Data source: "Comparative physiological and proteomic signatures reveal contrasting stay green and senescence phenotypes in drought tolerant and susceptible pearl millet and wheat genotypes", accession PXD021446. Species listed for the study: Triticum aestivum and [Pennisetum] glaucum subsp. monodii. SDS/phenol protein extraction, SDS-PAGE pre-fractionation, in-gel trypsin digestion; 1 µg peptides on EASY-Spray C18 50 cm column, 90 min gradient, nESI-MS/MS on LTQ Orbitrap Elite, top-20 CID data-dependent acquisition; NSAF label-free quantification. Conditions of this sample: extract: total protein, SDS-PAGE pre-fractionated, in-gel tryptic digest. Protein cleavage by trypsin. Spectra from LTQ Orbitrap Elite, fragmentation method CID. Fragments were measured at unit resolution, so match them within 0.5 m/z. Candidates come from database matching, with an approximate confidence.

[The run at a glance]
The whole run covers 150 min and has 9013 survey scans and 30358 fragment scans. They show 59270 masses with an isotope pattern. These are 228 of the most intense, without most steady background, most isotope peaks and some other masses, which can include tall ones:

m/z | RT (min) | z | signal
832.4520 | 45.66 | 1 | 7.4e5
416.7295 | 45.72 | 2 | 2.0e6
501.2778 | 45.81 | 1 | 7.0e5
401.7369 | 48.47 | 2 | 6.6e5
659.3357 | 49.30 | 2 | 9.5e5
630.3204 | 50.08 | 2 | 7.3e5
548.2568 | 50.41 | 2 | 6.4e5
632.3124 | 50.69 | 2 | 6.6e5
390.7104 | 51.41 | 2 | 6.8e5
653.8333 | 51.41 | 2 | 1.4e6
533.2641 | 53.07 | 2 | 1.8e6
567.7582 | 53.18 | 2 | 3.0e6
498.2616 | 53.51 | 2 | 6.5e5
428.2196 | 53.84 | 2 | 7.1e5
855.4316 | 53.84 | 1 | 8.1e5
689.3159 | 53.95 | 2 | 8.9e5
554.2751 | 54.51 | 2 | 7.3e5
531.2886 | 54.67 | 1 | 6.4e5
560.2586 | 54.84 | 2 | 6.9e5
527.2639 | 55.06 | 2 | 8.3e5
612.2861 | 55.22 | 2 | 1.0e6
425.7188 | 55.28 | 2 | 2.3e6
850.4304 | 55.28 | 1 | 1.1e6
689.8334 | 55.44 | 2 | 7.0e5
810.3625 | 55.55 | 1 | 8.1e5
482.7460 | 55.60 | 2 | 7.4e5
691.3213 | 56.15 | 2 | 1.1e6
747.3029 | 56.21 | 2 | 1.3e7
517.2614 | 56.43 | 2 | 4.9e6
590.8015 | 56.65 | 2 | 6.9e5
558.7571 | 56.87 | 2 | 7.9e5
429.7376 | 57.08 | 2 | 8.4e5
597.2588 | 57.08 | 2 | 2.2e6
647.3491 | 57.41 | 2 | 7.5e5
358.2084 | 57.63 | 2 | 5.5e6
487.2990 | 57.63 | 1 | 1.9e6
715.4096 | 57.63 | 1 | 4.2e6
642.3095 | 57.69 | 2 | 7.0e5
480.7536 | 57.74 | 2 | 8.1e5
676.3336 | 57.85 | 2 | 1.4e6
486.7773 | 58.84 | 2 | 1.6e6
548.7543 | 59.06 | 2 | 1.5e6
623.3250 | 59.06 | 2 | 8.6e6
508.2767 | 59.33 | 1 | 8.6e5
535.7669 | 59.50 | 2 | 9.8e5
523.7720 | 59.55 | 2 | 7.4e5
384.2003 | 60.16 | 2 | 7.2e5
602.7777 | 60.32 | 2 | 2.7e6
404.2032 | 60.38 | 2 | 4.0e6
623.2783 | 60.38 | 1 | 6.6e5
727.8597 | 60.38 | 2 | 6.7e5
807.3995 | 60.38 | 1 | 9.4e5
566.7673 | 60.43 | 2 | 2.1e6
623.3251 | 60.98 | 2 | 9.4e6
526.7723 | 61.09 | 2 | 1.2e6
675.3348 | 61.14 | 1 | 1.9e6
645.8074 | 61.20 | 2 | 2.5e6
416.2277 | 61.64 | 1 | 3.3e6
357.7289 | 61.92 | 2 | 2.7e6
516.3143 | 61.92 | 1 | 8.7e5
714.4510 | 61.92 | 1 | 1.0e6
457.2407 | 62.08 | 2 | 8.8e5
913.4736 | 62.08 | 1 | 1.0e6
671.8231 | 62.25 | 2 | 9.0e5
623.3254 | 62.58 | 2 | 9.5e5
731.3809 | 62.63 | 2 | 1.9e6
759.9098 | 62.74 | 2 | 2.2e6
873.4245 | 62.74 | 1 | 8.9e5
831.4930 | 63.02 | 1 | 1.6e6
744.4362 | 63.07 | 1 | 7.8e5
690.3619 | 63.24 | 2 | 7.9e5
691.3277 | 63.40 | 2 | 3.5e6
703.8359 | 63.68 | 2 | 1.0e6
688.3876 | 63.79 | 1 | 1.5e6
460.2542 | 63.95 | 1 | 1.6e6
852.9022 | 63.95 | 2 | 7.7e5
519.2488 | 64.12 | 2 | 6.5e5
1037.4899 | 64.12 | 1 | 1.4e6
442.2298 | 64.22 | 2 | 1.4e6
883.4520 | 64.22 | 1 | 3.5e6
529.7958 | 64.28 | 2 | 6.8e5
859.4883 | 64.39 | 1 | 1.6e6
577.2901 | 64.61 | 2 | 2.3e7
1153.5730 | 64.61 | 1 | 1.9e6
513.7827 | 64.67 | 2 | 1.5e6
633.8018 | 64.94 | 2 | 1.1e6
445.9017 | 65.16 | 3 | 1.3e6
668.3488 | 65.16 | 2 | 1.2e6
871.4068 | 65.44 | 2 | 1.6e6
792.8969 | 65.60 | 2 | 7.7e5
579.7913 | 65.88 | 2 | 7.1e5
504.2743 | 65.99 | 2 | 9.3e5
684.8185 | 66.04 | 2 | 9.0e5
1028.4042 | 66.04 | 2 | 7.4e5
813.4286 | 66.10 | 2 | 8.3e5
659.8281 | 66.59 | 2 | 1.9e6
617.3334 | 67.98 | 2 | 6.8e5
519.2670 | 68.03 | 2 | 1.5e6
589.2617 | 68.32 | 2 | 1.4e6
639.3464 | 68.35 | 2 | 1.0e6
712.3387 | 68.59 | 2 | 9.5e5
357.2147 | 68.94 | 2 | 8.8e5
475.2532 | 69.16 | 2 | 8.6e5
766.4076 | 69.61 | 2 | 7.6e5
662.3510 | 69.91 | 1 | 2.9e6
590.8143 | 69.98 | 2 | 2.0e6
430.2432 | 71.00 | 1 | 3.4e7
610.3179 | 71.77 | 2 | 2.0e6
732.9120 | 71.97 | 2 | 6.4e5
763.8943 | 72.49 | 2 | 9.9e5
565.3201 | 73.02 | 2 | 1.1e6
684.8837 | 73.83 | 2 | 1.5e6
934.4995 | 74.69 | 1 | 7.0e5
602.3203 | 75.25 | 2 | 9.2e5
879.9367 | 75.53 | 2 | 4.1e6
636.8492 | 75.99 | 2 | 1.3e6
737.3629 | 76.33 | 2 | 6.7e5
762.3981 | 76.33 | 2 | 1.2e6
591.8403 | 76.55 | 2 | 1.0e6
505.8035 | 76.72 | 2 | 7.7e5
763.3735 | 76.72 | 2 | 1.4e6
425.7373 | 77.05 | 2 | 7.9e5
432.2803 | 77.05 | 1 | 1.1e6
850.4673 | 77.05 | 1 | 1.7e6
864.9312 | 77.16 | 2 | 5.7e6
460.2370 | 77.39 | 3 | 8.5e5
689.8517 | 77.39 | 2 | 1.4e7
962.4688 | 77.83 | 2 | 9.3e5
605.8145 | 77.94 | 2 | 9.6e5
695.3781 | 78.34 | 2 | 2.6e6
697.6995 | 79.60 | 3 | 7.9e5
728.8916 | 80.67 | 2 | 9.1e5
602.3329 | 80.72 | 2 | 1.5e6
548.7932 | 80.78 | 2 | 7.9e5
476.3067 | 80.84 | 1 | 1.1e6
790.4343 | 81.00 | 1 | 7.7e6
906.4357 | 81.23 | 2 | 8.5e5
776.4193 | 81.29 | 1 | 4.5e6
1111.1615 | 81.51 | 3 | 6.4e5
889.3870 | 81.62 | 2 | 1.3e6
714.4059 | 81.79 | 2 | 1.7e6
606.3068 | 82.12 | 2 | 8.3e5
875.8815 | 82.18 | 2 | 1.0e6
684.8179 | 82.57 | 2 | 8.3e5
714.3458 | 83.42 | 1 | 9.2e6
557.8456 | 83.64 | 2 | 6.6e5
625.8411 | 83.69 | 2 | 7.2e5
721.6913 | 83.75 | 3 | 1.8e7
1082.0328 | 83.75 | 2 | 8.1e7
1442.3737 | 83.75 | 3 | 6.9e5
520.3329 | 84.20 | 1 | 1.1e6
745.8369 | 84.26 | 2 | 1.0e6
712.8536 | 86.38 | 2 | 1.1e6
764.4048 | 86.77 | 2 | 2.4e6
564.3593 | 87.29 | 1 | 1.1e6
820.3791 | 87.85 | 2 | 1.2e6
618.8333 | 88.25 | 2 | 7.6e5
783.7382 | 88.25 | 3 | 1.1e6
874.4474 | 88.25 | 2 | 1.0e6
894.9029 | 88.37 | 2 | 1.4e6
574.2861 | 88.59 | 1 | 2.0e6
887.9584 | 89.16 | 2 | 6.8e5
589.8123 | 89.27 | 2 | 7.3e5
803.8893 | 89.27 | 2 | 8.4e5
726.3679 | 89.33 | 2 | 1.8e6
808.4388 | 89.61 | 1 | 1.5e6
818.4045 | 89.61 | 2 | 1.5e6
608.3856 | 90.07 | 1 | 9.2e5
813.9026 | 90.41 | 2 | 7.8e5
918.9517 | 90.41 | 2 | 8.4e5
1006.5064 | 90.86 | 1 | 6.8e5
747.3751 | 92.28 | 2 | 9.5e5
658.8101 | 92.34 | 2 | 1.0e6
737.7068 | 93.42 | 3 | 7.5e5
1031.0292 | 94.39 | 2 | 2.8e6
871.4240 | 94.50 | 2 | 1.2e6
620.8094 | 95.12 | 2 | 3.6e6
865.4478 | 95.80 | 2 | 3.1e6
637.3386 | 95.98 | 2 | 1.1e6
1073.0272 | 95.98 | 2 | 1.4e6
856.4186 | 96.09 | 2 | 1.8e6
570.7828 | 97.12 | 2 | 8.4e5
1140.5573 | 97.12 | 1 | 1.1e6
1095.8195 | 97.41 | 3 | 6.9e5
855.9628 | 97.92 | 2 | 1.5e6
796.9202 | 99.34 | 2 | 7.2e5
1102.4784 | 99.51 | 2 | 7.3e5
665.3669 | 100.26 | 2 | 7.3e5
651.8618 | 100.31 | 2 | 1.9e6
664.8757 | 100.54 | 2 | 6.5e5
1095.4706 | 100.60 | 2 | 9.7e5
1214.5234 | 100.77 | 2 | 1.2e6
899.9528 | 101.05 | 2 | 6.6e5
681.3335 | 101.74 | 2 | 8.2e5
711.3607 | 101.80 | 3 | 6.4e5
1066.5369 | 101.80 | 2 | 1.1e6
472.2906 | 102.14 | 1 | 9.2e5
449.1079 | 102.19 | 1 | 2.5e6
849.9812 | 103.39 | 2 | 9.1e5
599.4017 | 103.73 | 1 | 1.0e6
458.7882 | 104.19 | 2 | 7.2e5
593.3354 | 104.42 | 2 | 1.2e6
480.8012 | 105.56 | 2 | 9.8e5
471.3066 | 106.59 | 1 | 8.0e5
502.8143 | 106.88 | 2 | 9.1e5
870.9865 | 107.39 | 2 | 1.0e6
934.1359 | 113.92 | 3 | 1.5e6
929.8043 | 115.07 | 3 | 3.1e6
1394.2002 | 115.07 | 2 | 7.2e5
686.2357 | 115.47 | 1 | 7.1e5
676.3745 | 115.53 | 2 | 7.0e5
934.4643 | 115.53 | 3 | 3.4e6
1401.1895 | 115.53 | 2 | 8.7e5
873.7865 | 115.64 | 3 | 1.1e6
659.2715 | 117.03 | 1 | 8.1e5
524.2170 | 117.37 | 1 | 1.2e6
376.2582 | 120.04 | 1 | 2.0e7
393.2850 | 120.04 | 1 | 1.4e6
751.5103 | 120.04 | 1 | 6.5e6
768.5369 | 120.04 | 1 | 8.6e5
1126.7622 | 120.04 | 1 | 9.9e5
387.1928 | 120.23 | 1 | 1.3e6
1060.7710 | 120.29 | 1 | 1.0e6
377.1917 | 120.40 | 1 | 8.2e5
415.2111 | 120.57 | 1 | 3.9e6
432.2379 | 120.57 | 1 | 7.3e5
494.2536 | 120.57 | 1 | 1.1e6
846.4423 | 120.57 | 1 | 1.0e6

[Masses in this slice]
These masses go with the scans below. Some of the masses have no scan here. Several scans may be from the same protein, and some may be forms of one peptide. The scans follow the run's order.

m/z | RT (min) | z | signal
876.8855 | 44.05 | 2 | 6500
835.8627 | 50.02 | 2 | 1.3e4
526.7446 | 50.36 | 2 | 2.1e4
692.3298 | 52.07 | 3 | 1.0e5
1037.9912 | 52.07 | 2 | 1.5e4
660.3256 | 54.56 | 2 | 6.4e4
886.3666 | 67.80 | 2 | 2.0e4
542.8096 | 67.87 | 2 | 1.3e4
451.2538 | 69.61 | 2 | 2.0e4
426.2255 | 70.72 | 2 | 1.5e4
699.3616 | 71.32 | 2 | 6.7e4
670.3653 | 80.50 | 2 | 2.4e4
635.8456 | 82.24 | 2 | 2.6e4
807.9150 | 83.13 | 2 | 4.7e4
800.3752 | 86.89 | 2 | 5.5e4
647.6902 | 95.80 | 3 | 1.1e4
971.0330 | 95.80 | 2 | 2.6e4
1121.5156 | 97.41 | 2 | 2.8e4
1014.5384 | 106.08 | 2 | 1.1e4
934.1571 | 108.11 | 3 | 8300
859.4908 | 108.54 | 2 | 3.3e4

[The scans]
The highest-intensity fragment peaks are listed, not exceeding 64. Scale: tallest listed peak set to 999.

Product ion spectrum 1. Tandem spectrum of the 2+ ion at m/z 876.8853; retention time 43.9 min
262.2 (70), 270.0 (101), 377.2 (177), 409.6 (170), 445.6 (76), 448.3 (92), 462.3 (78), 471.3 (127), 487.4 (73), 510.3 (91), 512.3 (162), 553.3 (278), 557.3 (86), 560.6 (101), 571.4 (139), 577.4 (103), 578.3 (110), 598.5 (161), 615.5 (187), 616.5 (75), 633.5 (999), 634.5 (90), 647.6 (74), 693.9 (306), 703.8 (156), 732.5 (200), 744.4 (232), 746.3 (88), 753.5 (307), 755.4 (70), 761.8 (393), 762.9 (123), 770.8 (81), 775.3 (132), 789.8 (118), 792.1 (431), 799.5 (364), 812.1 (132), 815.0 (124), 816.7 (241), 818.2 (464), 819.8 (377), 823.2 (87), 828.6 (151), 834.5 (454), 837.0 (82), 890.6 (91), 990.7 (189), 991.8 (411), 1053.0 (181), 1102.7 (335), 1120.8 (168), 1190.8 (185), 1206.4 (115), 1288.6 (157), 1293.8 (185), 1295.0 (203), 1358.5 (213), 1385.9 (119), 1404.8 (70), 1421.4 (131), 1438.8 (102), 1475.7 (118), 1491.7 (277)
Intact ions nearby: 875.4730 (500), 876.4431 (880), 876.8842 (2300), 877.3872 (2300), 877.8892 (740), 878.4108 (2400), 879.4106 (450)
Marked peaks: y2 262.2 | y3 377.2 | y4 448.3 | y6 633.5 | y7 732.5 | y8 789.8 | y10 990.7 | y11²⁺ 560.6 | y13 1293.8 | y13²⁺ 647.6 | y15²⁺ 761.8 | b11 1120.8 | b15 1491.7 | y6-H2O 615.5 | y14-NH3 1404.8 | b7-NH3 746.3 | b13-NH3 1288.6 | b11-H2O or y11-NH3 1102.7
Candidate: TETQSSENSGVGQADSR
Probability: 99%
Alternative assignments: none found

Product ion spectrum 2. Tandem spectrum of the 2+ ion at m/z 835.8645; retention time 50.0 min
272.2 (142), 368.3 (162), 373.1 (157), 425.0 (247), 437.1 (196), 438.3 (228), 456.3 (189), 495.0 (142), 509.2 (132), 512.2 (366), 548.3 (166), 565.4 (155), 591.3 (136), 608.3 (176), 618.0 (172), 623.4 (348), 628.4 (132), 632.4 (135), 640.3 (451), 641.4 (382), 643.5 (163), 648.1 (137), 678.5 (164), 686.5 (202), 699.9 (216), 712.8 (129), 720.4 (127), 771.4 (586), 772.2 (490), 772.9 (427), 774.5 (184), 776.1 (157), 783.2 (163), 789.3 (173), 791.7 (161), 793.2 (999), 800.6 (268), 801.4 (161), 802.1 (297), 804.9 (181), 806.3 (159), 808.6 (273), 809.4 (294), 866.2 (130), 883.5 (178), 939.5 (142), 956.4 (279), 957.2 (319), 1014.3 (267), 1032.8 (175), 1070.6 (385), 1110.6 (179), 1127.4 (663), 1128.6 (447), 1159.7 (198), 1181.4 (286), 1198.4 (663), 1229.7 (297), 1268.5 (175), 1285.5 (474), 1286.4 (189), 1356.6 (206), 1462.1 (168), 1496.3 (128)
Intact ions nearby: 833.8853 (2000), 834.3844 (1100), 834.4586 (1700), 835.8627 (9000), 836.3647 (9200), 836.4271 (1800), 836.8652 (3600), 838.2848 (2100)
Marked peaks: y4 512.2 | y5 640.3 | y6 771.4 | y8 956.4 | y9 1070.6 | y10 1127.4 | y11 1198.4 | y12 1285.5 | y12²⁺ 643.5 | y13 1356.6 | y12-NH3 1268.5 | b11-NH3 1014.3 | y10+i 1128.6 | y12+i 1286.4
Candidate: QGEASAGNQGMQSSYR
Probability: 99%
Alternative assignments: none found

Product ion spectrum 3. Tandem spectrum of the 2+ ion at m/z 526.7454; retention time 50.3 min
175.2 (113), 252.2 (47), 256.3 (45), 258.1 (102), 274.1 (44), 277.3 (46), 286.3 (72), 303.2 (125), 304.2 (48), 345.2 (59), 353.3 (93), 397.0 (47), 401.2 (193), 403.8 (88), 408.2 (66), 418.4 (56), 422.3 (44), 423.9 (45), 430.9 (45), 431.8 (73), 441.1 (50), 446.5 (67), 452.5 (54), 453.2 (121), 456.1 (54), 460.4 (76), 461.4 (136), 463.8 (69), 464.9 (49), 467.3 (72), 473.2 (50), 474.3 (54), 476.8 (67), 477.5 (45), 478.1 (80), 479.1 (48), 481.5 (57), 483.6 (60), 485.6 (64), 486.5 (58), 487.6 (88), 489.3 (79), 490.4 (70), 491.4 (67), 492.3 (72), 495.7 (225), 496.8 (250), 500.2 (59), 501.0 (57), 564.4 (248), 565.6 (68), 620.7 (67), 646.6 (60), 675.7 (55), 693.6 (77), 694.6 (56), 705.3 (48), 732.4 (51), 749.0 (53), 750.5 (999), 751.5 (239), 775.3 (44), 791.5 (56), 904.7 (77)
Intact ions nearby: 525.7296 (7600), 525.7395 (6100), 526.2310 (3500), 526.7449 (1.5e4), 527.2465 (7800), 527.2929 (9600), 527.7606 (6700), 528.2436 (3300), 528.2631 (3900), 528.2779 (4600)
Marked peaks: y1 175.2 | y2 304.2 | y3 401.2 | y4 564.4 | y6 750.5 | b2 303.2 | b4 489.3 | y7²⁺ or a4 461.4 | y6+i 751.5
Candidate: MK(+43.01)GEYPER
Probability: 90%
Alternative assignments: none found

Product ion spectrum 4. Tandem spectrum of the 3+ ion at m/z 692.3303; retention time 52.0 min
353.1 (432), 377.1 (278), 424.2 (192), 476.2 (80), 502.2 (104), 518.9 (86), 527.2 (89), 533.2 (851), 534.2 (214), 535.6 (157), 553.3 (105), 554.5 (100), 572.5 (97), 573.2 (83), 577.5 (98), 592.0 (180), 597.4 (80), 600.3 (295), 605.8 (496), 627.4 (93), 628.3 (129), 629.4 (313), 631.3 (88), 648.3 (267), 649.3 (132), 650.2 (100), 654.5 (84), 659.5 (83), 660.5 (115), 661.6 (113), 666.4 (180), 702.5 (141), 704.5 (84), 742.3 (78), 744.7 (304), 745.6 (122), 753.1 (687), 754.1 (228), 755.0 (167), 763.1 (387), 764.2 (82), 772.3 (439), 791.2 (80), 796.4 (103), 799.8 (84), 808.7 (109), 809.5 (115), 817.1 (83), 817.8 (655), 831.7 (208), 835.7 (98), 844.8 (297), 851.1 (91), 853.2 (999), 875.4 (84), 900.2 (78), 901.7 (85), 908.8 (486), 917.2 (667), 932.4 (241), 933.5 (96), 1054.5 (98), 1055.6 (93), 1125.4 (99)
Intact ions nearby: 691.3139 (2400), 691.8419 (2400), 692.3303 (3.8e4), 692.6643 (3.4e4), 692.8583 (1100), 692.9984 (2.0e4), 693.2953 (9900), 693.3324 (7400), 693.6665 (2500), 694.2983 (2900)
Marked peaks: y3 377.1 | y4 476.2 | y5 533.2 | y6 704.5 | y8 875.4 | y9 932.4 | y13²⁺ 702.5 | y14²⁺ 753.1 | y15²⁺ 817.8 | y16²⁺ 853.2 | y17²⁺ 917.2 | b10²⁺ 572.5 | b12²⁺ 629.4 | b14²⁺ 772.3 | b5-H2O 553.3 | b14-H2O²⁺ 763.1 | b3-H2O or y6²⁺ 353.1 | y5+i 534.2 | y9+i 933.5
Candidate: EIQAETDREAGGNK(+43.01)GVSDR
Probability: 85%
Alternative assignments: none found

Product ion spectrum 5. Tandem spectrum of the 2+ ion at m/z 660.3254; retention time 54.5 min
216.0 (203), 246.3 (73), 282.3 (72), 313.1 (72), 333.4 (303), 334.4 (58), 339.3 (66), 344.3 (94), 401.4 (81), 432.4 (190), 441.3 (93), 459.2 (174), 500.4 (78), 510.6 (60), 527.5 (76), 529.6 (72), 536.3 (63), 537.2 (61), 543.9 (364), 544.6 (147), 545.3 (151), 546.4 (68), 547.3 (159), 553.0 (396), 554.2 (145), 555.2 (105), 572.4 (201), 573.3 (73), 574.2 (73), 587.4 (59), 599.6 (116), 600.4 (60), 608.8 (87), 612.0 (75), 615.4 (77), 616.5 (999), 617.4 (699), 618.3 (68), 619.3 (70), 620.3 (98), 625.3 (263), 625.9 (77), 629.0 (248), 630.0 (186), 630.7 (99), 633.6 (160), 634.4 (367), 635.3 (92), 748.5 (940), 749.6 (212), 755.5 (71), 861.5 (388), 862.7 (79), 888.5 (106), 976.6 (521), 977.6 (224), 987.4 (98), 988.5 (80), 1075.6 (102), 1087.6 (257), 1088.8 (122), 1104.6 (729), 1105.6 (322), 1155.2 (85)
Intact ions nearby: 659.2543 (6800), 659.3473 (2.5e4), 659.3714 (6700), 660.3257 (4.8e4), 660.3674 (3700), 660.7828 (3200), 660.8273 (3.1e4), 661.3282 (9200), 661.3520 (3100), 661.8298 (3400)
Marked peaks: y2 246.3 | y3 333.4 | y4 432.4 | y5 547.3 | y6 634.4 | y7 748.5 | y8 861.5 | y9 976.6 | y10 1104.6 | y10²⁺ 553.0 | b2 216.0 | b3 344.3 | b4 459.2 | b5 572.4 | b8 888.5 | b9 987.4 | y10-NH3 1087.6 | b4-H2O 441.3 | b7-H2O 755.5 | b5+i 573.3 | y6+i 635.3 | y7+i 749.6 | y8+i 862.7 | y9+i 977.6 | y10-NH3+i 1088.8 | y10+i 1105.6
Candidate: SQQDINSDVSVK
Probability: 99%
Alternative assignments: none found

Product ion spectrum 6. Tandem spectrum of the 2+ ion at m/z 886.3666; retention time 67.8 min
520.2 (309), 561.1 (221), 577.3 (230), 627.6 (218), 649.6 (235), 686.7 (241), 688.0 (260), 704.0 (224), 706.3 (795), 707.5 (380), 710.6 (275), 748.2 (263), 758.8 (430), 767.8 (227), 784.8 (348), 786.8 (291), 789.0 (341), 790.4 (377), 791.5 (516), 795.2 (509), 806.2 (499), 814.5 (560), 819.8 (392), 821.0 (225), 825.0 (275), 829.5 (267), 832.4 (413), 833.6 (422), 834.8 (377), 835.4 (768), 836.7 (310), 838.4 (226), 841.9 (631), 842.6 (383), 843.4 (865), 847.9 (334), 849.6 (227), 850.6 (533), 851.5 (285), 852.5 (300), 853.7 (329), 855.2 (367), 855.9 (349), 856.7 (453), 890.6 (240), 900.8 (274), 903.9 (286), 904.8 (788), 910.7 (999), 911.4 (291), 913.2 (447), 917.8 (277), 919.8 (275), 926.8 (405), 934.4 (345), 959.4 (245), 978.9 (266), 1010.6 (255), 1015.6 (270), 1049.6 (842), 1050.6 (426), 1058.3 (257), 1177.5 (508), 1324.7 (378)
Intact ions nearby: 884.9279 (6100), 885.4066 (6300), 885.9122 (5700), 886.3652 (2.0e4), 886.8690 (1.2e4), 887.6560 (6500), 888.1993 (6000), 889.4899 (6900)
Marked peaks: y4 520.2 | y6 706.3 | y7 835.4 | y8 934.4 | y9 1049.6 | y10 1177.5 | y11 1324.7 | b8 838.4 | b6-H2O 577.3 | y6+i 707.5 | y9+i 1050.6
Candidate: SSSDAFQDVEGESEER
Probability: 99%
Alternative assignments: none found

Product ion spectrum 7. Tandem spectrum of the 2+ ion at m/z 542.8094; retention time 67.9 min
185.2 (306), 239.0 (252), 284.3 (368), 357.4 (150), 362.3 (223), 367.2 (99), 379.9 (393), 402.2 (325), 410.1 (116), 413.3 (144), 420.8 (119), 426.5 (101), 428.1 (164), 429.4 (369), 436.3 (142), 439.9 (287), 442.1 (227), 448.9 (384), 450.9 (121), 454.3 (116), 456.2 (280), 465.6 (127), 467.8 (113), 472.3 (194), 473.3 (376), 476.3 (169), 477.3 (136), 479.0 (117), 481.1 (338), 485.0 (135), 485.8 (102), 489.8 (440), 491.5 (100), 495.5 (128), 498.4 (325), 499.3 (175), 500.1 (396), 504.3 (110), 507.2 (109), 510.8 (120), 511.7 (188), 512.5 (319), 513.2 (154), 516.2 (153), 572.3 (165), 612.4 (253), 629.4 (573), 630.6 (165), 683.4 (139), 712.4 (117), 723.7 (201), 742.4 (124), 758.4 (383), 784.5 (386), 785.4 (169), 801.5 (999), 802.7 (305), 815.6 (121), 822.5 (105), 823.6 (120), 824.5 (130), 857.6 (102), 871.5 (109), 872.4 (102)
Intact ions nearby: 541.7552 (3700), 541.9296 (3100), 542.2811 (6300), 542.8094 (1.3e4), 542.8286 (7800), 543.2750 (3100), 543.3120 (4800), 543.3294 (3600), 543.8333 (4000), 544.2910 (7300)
Marked peaks: y3 402.2 | y4 473.3 | y5 572.3 | y6 629.4 | y7 742.4 | y8 857.6 | y8²⁺ 429.4 | y9²⁺ 479.0 | b5 456.2 | b6 513.2 | b7 612.4 | b8 683.4
Candidate: GAVDLGVAVQR
Probability: 99%
Alternative assignments: none found

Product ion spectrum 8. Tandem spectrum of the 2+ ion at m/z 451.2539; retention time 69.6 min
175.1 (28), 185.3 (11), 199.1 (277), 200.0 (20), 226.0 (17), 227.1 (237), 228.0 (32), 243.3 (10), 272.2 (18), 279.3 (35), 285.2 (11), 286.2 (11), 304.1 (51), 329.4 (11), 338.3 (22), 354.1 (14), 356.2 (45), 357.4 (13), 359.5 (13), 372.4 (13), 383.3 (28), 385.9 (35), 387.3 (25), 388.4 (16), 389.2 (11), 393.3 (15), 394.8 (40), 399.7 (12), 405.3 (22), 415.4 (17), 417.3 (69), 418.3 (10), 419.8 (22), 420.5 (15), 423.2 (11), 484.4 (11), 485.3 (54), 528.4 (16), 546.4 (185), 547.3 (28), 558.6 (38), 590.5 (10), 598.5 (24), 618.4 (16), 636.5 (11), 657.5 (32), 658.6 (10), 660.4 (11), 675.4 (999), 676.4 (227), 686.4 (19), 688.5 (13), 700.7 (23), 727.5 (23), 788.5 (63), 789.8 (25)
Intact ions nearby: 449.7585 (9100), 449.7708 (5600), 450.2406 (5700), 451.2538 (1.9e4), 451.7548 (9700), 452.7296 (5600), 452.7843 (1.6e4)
Marked peaks: y1 175.1 | y2 304.1 | y3 417.3 | y4 546.4 | y5 675.4 | y6 788.5 | y6²⁺ 394.8 | b2 227.1 | b3 356.2 | b4 485.3 | b5 598.5 | b6 727.5 | y5-H2O 657.5 | b3-H2O 338.3 | a2 199.1 | y3+i 418.3 | y4+i 547.3 | y5-H2O+i 658.6 | y5+i 676.4
Candidate: LLEELER
Probability: 70%
Alternative assignments: LIEELER (25%)
These differ only by I and L, which have the same mass.

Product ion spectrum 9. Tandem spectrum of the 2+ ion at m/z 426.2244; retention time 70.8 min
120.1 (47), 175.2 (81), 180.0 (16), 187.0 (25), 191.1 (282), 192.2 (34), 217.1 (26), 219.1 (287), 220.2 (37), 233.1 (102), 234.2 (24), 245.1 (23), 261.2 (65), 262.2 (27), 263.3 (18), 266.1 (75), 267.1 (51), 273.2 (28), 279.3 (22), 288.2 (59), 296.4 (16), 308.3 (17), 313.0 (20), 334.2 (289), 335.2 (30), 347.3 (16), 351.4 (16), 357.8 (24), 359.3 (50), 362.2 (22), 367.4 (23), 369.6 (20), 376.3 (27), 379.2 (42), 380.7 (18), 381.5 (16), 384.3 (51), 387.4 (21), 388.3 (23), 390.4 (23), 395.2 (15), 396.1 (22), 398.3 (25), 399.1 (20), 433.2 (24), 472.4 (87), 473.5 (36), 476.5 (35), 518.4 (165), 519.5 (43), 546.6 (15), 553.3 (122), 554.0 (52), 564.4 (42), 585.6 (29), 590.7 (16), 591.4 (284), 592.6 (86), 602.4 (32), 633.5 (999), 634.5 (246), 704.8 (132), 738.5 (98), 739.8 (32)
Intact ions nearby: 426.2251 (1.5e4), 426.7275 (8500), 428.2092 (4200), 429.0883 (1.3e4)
Marked peaks: y1 175.2 | y2 288.2 | y4 518.4 | y5 633.5 | b2 219.1 | b3 334.2 | b4 433.2 | b5 564.4 | a2 191.1 | y4+i 519.5 | y5+i 634.5
Candidate: FADVMLR
Probability: 99%
Alternative assignments: none found

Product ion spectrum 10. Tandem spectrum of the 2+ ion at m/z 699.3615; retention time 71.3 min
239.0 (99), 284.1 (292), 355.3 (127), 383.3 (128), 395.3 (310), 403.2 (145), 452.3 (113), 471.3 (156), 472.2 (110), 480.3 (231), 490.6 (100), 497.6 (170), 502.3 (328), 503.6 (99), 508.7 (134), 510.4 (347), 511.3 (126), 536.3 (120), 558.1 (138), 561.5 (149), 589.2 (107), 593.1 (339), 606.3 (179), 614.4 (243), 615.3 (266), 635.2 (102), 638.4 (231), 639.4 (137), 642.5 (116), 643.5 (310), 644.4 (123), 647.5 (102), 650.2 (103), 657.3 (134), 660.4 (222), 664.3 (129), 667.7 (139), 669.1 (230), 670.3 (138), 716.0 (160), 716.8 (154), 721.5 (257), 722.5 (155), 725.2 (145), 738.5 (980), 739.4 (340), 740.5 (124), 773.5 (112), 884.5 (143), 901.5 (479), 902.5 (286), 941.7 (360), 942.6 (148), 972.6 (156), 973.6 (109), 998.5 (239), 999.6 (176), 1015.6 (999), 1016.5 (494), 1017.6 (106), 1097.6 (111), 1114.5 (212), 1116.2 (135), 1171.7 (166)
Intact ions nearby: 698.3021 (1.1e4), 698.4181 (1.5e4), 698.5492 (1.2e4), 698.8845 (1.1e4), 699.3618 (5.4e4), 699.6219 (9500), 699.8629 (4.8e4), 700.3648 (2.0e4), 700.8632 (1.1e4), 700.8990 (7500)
Marked peaks: y3 395.3 | y4 510.4 | y6 738.5 | y7 901.5 | y8 1015.6 | y9 1114.5 | y9²⁺ 558.1 | y10²⁺ 614.4 | b3 284.1 | b4 383.3 | b5 497.6 | b6 660.4 | b9²⁺ 502.3 | y5-NH3 664.3 | y6-NH3 721.5 | y8-NH3 998.5 | y9-NH3 1097.6 | b5-NH3 480.3 | b6-H2O 642.5 | b6-NH3 643.5 | a4 355.3 | y4+i 511.3 | b6-NH3+i 644.4 | y6-NH3+i 722.5 | y6+i 739.4 | y7+i 902.5 | y8-NH3+i 999.6 | y8+i 1016.5
Candidate: VALVNYGK(+43.01)DYGR
Probability: 80%
Alternative assignments: none found

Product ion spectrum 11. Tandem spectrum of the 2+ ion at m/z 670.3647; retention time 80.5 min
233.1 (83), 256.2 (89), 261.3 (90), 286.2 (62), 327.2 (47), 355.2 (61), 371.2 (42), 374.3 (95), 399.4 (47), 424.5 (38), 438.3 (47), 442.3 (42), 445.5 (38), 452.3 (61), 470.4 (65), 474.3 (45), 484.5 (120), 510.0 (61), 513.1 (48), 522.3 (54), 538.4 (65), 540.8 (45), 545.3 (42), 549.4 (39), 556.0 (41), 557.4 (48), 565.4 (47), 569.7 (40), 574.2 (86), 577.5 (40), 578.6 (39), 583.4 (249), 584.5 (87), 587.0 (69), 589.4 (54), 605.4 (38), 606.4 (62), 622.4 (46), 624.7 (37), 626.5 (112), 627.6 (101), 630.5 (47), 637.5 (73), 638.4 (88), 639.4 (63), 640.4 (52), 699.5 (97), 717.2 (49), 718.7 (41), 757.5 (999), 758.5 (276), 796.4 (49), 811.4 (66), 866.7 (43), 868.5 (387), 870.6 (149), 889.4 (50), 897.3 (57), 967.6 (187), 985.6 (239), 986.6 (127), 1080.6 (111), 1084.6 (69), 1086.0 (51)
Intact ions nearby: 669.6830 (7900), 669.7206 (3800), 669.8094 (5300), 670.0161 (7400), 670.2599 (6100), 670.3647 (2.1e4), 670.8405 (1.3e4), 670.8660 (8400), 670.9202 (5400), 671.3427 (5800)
Marked peaks: y4 474.3 | y5 545.3 | y7 757.5 | y8 870.6 | y9 985.6 | y10 1084.6 | b3 256.2 | b4 355.2 | b5 470.4 | b6 583.4 | b9 866.7 | y9-H2O 967.6 | y9-H2O²⁺ 484.5 | b5-H2O 452.3 | b6-H2O 565.4 | a4 327.2 | a5 442.3 | b6+i 584.5 | y7+i 758.5 | y9+i 986.6
Candidate: ALAVDLPDAAEVR
Probability: 99%
Alternative assignments: none found

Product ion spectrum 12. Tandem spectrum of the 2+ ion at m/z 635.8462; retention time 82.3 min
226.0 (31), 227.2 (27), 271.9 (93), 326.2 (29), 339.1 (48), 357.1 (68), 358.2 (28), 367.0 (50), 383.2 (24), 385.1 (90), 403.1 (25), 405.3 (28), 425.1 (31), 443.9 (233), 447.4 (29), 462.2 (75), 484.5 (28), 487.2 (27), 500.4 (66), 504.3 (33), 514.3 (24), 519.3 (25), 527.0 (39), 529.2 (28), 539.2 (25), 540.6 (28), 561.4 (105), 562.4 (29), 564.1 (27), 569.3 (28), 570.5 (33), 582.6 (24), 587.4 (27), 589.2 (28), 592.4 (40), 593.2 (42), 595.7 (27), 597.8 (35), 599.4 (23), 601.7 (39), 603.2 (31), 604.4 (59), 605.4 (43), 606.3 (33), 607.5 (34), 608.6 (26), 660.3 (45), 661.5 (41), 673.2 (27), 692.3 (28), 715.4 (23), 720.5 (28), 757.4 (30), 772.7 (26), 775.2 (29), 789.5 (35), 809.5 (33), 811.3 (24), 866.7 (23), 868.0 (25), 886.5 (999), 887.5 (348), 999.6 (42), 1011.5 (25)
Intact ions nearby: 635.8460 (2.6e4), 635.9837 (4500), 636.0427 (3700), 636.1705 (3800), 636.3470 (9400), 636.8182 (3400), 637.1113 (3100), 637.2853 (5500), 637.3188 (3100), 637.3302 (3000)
Marked peaks: y3 405.3 | y4 462.2 | y5 561.4 | y7 789.5 | y8 886.5 | y8²⁺ 443.9 | y9 999.6 | b4 385.1 | b8 809.5 | y5+i 562.4 | y8+i 887.5
Candidate: EAALPEVVGVMR
Probability: 99%
Alternative assignments: none found

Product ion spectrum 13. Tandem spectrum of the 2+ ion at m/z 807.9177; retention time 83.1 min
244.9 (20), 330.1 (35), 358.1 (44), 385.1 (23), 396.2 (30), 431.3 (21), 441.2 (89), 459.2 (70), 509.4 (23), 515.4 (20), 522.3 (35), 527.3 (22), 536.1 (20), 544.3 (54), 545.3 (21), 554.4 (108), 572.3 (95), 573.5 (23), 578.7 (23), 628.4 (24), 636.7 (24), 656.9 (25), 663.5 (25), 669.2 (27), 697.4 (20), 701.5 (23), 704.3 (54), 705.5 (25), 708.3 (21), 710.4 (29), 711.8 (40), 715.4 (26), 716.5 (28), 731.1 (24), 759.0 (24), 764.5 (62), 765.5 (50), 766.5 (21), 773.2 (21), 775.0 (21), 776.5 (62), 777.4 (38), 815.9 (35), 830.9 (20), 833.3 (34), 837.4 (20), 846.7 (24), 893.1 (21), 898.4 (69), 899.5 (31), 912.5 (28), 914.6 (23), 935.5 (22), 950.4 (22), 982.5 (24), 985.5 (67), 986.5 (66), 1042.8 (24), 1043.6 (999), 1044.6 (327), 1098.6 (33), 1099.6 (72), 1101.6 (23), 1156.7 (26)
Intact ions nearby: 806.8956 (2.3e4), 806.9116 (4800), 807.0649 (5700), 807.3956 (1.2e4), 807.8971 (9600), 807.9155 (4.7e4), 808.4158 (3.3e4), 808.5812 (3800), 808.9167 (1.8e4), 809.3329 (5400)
Marked peaks: y6 704.3 | y7 833.3 | y9 1043.6 | y9²⁺ 522.3 | y10 1156.7 | b3 330.1 | b4 459.2 | b5 572.3 | b9 982.5 | b4-H2O 441.2 | b5-H2O 554.4 | b7-H2O 764.5 | a4 431.3 | a5 544.3 | b5+i 573.5 | y6+i 705.5 | y9+i 1044.6
Candidate: TLDEIPLEAETVER
Probability: 99%
Alternative assignments: none found

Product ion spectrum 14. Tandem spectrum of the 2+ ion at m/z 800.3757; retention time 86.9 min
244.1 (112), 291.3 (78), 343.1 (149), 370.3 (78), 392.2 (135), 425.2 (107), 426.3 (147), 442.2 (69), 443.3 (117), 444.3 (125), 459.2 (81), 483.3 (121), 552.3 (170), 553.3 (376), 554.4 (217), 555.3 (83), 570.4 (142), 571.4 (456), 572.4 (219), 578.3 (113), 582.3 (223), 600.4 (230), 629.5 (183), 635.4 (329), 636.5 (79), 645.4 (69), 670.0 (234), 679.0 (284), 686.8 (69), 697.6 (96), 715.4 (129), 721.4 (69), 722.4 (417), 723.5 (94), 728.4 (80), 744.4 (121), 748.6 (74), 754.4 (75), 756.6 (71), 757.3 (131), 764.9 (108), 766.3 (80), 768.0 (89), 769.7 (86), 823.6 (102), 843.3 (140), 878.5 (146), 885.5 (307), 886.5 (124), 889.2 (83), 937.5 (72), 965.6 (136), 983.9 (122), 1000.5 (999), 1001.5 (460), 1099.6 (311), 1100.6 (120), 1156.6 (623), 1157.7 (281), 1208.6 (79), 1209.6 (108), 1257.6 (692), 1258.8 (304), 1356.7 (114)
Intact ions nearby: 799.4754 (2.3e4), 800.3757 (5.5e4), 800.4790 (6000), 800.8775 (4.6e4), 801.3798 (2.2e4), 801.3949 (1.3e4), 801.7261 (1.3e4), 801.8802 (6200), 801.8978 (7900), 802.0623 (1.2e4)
Marked peaks: y3 291.3 | y4 392.2 | y5 578.3 | y6 635.4 | y7 722.4 | y8 885.5 | y8²⁺ 443.3 | y9 1000.5 | y10 1099.6 | y11 1156.6 | y12 1257.6 | y12²⁺ 629.5 | y13 1356.7 | y13²⁺ 679.0 | b2 244.1 | b4 444.3 | b6 600.4 | b7 715.4 | b8 878.5 | b9 965.6 | b11 1208.6 | y13-H2O²⁺ 670.0 | b4-H2O 426.3 | b5-H2O 483.3 | b6-H2O 582.3 | a9 937.5 | y6+i 636.5 | y7+i 723.5 | y8+i 886.5 | y9+i 1001.5 | y10+i 1100.6 | y11+i 1157.7 | y12+i 1258.8
Candidate: GWVTGVDYSGWTSGK
Probability: 99%
Alternative assignments: none found

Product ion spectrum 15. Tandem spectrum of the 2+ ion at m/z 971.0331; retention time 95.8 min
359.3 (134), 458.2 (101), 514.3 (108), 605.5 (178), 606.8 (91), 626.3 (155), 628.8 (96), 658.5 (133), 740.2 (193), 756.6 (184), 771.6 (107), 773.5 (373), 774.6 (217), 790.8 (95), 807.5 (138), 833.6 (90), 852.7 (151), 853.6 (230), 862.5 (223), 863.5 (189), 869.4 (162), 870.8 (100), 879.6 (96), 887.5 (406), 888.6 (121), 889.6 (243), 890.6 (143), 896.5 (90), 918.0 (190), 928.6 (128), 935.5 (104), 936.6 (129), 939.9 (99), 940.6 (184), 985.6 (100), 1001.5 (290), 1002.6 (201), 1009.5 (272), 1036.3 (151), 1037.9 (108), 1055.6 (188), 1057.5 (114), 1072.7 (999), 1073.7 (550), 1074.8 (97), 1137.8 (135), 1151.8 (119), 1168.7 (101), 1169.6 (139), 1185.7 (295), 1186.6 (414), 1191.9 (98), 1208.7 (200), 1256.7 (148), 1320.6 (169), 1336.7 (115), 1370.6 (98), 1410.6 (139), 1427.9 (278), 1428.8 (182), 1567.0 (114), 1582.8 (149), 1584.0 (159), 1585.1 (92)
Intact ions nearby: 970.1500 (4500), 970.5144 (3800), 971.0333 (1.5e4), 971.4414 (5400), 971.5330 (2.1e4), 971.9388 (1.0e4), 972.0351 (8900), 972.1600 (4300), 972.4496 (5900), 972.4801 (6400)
Marked peaks: y3 359.3 | y4 458.2 | y5 605.5 | y7 773.5 | y8 887.5 | y9 1001.5 | y10 1072.7 | y11 1185.7 | y12 1256.7 | y13 1370.6 | y14 1427.9 | b5 514.3 | b10 940.6 | b12 1168.7 | b14 1336.7 | b16 1582.8 | y6-H2O 658.5 | y10-NH3 1055.6 | b8 or y7-NH3 756.6 | b9 or y8-H2O 869.4 | y7+i 774.6 | y8+i 888.6 | y9+i 1002.6 | y10+i 1073.7 | y14+i 1428.8 | b16+i 1584.0
Candidate: SAELIGNAIANNPAFVALR
Probability: 99%
Alternative assignments: none found

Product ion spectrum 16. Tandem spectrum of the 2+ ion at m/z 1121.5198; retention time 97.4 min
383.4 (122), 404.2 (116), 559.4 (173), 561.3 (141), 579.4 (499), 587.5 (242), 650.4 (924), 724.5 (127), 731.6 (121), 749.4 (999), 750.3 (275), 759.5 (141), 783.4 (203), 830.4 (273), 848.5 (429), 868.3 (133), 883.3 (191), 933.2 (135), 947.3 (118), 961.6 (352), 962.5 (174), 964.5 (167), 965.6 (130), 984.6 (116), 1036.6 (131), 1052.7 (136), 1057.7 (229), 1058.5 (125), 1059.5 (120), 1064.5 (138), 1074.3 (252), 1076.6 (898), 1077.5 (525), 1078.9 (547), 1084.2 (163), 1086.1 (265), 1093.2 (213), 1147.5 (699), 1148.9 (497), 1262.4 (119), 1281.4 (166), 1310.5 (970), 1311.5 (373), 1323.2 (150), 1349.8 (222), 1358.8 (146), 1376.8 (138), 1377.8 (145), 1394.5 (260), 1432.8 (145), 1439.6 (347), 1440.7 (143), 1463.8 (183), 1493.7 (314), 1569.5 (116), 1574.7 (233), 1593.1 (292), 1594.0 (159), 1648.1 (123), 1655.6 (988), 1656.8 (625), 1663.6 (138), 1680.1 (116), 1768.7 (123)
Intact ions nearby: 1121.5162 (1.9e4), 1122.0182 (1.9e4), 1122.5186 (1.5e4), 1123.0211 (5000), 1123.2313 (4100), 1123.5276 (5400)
Marked peaks: y5 579.4 | y6 650.4 | y7 749.4 | y8 848.5 | y9 961.6 | y10 1076.6 | y11 1147.5 | y12 1310.5 | y13 1439.6 | y15 1655.6 | y16 1768.7 | y20²⁺ 1093.2 | b6 587.5 | b12 1281.4 | b13 1394.5 | b14 1493.7 | b16 1663.6 | y5-H2O 561.3 | y8-H2O 830.4 | b15-H2O 1574.7 | a6 559.4 | y7+i 750.3 | y9+i 962.5 | y10+i 1077.5 | y12+i 1311.5 | y13+i 1440.7 | y15+i 1656.8
Candidate: GSDVDISEEYADLVVASEESK
Probability: 99%
Alternative assignments: none found

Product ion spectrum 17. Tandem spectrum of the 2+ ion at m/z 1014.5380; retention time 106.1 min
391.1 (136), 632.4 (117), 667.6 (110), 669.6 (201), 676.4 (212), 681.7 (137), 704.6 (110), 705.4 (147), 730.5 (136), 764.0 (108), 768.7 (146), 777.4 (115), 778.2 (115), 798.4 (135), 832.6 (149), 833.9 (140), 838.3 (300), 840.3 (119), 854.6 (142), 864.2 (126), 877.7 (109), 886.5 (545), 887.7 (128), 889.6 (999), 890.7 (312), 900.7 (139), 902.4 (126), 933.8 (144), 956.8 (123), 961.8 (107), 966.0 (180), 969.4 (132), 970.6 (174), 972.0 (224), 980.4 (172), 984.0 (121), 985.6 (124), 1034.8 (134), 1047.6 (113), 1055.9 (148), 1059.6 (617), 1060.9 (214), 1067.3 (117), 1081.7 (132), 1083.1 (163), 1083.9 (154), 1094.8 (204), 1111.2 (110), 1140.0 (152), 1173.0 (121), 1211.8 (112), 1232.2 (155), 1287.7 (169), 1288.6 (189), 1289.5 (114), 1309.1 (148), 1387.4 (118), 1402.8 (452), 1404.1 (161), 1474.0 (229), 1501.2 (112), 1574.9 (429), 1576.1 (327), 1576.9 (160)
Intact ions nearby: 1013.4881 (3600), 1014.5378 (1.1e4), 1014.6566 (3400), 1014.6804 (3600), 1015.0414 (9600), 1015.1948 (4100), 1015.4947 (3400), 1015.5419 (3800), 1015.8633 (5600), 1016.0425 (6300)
Marked peaks: y6 704.6 | y8 832.6 | y9 889.6 | y11 1059.6 | y13 1287.7 | y14 1402.8 | y15 1474.0 | y16 1574.9 | b10 969.4 | y10-NH3 985.6 | y9+i 890.7 | y16+i 1576.1
Candidate: AGEPVTADDLGLGGALTVLMK
Probability: 99%
Alternative assignments: none found

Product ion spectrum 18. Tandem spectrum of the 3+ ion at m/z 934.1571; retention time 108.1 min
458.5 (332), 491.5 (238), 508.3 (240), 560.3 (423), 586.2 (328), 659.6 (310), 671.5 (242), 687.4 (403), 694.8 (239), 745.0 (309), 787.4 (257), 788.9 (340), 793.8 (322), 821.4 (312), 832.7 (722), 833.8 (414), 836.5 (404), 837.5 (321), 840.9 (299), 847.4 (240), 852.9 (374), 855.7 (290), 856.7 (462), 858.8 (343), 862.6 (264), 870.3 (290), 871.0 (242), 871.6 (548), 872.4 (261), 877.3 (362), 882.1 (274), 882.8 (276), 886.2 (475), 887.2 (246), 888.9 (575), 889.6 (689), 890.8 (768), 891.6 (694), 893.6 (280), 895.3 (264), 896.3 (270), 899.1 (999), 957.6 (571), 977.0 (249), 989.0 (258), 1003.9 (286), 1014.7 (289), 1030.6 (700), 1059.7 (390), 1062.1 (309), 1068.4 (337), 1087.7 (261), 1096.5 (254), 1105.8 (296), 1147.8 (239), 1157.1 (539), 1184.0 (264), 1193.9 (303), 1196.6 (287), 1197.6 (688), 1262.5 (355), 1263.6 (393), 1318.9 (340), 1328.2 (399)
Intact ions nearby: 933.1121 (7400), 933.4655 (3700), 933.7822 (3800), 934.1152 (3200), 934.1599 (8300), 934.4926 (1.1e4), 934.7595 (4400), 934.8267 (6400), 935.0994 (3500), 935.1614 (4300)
Marked peaks: y8 832.7 | y9 889.6 | y11 1059.7 | y18²⁺ 886.2 | y21²⁺ 1014.7 | y27³⁺ 890.8 | b10 1030.6 | b17²⁺ 871.6 | b23²⁺ 1105.8 | b26²⁺ 1262.5 | b17-H2O²⁺ 862.6 | y8+i 833.8
Candidate: MVIGNSK(+43.01)AGEPVTADDLGLGGALTVLMK
Probability: 30%
Alternative assignments: (+43.01)-MVIGNSKAGEPVTADDLGLGGALTVLMK (5%)
The site of the modification is ambiguous.

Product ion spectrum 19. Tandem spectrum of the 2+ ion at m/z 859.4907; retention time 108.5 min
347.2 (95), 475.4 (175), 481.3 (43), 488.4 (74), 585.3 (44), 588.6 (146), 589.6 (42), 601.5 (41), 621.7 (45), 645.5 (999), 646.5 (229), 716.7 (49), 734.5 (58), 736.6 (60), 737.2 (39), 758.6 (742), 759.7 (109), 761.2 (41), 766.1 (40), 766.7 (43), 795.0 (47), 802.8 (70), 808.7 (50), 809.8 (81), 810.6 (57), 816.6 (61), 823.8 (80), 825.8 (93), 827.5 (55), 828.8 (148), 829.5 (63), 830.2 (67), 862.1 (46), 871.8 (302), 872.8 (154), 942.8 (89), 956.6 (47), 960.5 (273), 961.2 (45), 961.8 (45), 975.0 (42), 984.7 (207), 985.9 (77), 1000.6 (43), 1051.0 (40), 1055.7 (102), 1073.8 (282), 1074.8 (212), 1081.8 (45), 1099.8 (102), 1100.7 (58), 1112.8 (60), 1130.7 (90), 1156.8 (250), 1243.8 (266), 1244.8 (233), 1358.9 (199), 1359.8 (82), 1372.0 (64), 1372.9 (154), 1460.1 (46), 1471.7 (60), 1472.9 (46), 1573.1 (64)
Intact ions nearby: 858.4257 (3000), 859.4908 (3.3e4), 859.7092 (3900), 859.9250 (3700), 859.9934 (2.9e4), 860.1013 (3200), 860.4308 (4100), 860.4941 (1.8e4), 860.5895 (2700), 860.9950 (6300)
Marked peaks: y3 347.2 | y5 588.6 | y6 645.5 | y7 758.6 | y8 871.8 | y9 984.7 | y10 1099.8 | y11 1156.8 | y13 1358.9 | y14²⁺ 736.6 | b7 734.5 | b10 1073.8 | b11 1130.7 | y10-H2O 1081.8 | b6-H2O 601.5 | b8-H2O 829.5 | b10-H2O 1055.7 | b11-H2O 1112.8 | y4 or b4 475.4 | y12 or b12 1243.8 | y5+i 589.6 | y6+i 646.5 | y7+i 759.7 | y8+i 872.8 | b10+i 1074.8 | y10+i 1100.7 | y13+i 1359.8
Candidate: VFLDSGDLLLGLQSLK
Probability: 99%
Alternative assignments: none found

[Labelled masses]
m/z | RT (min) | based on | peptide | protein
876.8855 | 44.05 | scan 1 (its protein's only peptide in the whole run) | TETQSSENSGVGQADSR | DUF1421 domain-containing protein (A0A9R1FG59) (rests on one peptide)
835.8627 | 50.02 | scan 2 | QGEASAGNQGMQSSYR | C3H1-type domain-containing protein (A0A9R1FB33)
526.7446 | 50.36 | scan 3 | MK(+43.01)GEYPER | C3H1-type domain-containing protein (A0A9R1FB33)
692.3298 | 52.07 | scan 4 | EIQAETDREAGGNK(+43.01)GVSDR | Uncharacterized protein (A0A9R1G2T5)
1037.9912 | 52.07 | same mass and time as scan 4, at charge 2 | EIQAETDREAGGNK(+43.01)GVSDR | Uncharacterized protein (A0A9R1G2T5)
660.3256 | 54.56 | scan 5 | SQQDINSDVSVK | Uncharacterized protein (A0A9R1G2T5)
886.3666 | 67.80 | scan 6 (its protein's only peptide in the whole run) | SSSDAFQDVEGESEER | J domain-containing protein (A0A3B6HX72) (rests on one peptide)
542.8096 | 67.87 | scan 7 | GAVDLGVAVQR | Formate--tetrahydrofolate ligase (A0A3B6LLB0)
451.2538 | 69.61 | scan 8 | LLEELER (I or L uncertain) | RuBisCO large subunit-binding protein subunit alpha, chloroplastic (P08823)
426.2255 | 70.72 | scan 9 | FADVMLR | Formate--tetrahydrofolate ligase (A0A3B6LLB0)
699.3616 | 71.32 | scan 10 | VALVNYGK(+43.01)DYGR (uncertain) | Large ribosomal subunit protein eL14 domain-containing protein (A0A096ULG3), if the peptide is right
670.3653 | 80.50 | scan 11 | ALAVDLPDAAEVR | Uncharacterized protein (A0A9R1FIJ1)
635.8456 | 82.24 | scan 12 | EAALPEVVGVMR | Uncharacterized protein (A0A9R1FIJ1)
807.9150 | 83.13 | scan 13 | TLDEIPLEAETVER | Uncharacterized protein (A0A9R1G2T5)
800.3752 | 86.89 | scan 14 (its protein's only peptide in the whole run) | GWVTGVDYSGWTSGK | Phytocyanin domain-containing protein (A0A9R1HJN1) (rests on one peptide)
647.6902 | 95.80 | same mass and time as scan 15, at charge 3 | SAELIGNAIANNPAFVALR | Prohibitin (A0A3B6N0S4)
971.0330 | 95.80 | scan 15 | SAELIGNAIANNPAFVALR | Prohibitin (A0A3B6N0S4)
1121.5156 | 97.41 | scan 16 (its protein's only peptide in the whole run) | GSDVDISEEYADLVVASEESK | Major facilitator superfamily (MFS) profile domain-containing protein (A0A9R1ETE8) (rests on one peptide)
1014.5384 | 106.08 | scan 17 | AGEPVTADDLGLGGALTVLMK | Formate--tetrahydrofolate ligase (A0A3B6LLB0)
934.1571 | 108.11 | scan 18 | MVIGNSK(+43.01)AGEPVTADDLGLGGALTVLMK (only a guess) | Formate--tetrahydrofolate ligase (A0A3B6LLB0), if the peptide is right
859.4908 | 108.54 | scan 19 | VFLDSGDLLLGLQSLK | Prohibitin (A0A3B6N0S4)

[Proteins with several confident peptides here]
- Scans 2 and 3: 2 peptides of C3H1-type domain-containing protein (CFC21_037555, A0A9R1FB33, Triticum aestivum). These scans cover residues 111-118 and 291-306 of its 435 residues.
- Scans 4, 5 and 13: 3 peptides of Uncharacterized protein (CFC21_049442, A0A9R1G2T5, Triticum aestivum). These scans cover residues 131-149, 269-280 and 752-765 of its 815 residues.
- Scans 7, 9 and 17: 3 peptides of Formate--tetrahydrofolate ligase (LOC123112155, A0A3B6LLB0, Triticum aestivum). These scans cover residues 270-276, 377-397 and 575-585 of its 716 residues. Scan 18 may belong here too.
- Scans 11 and 12: 2 peptides of Uncharacterized protein (CFC21_041468, A0A9R1FIJ1, Triticum aestivum). These scans cover residues 256-268 and 308-319 of its 424 residues.
- Scans 15 and 19: 2 peptides of Prohibitin (LOC123123738, A0A3B6N0S4, Triticum aestivum). These scans cover residues 229-247 and 266-281 of its 289 residues.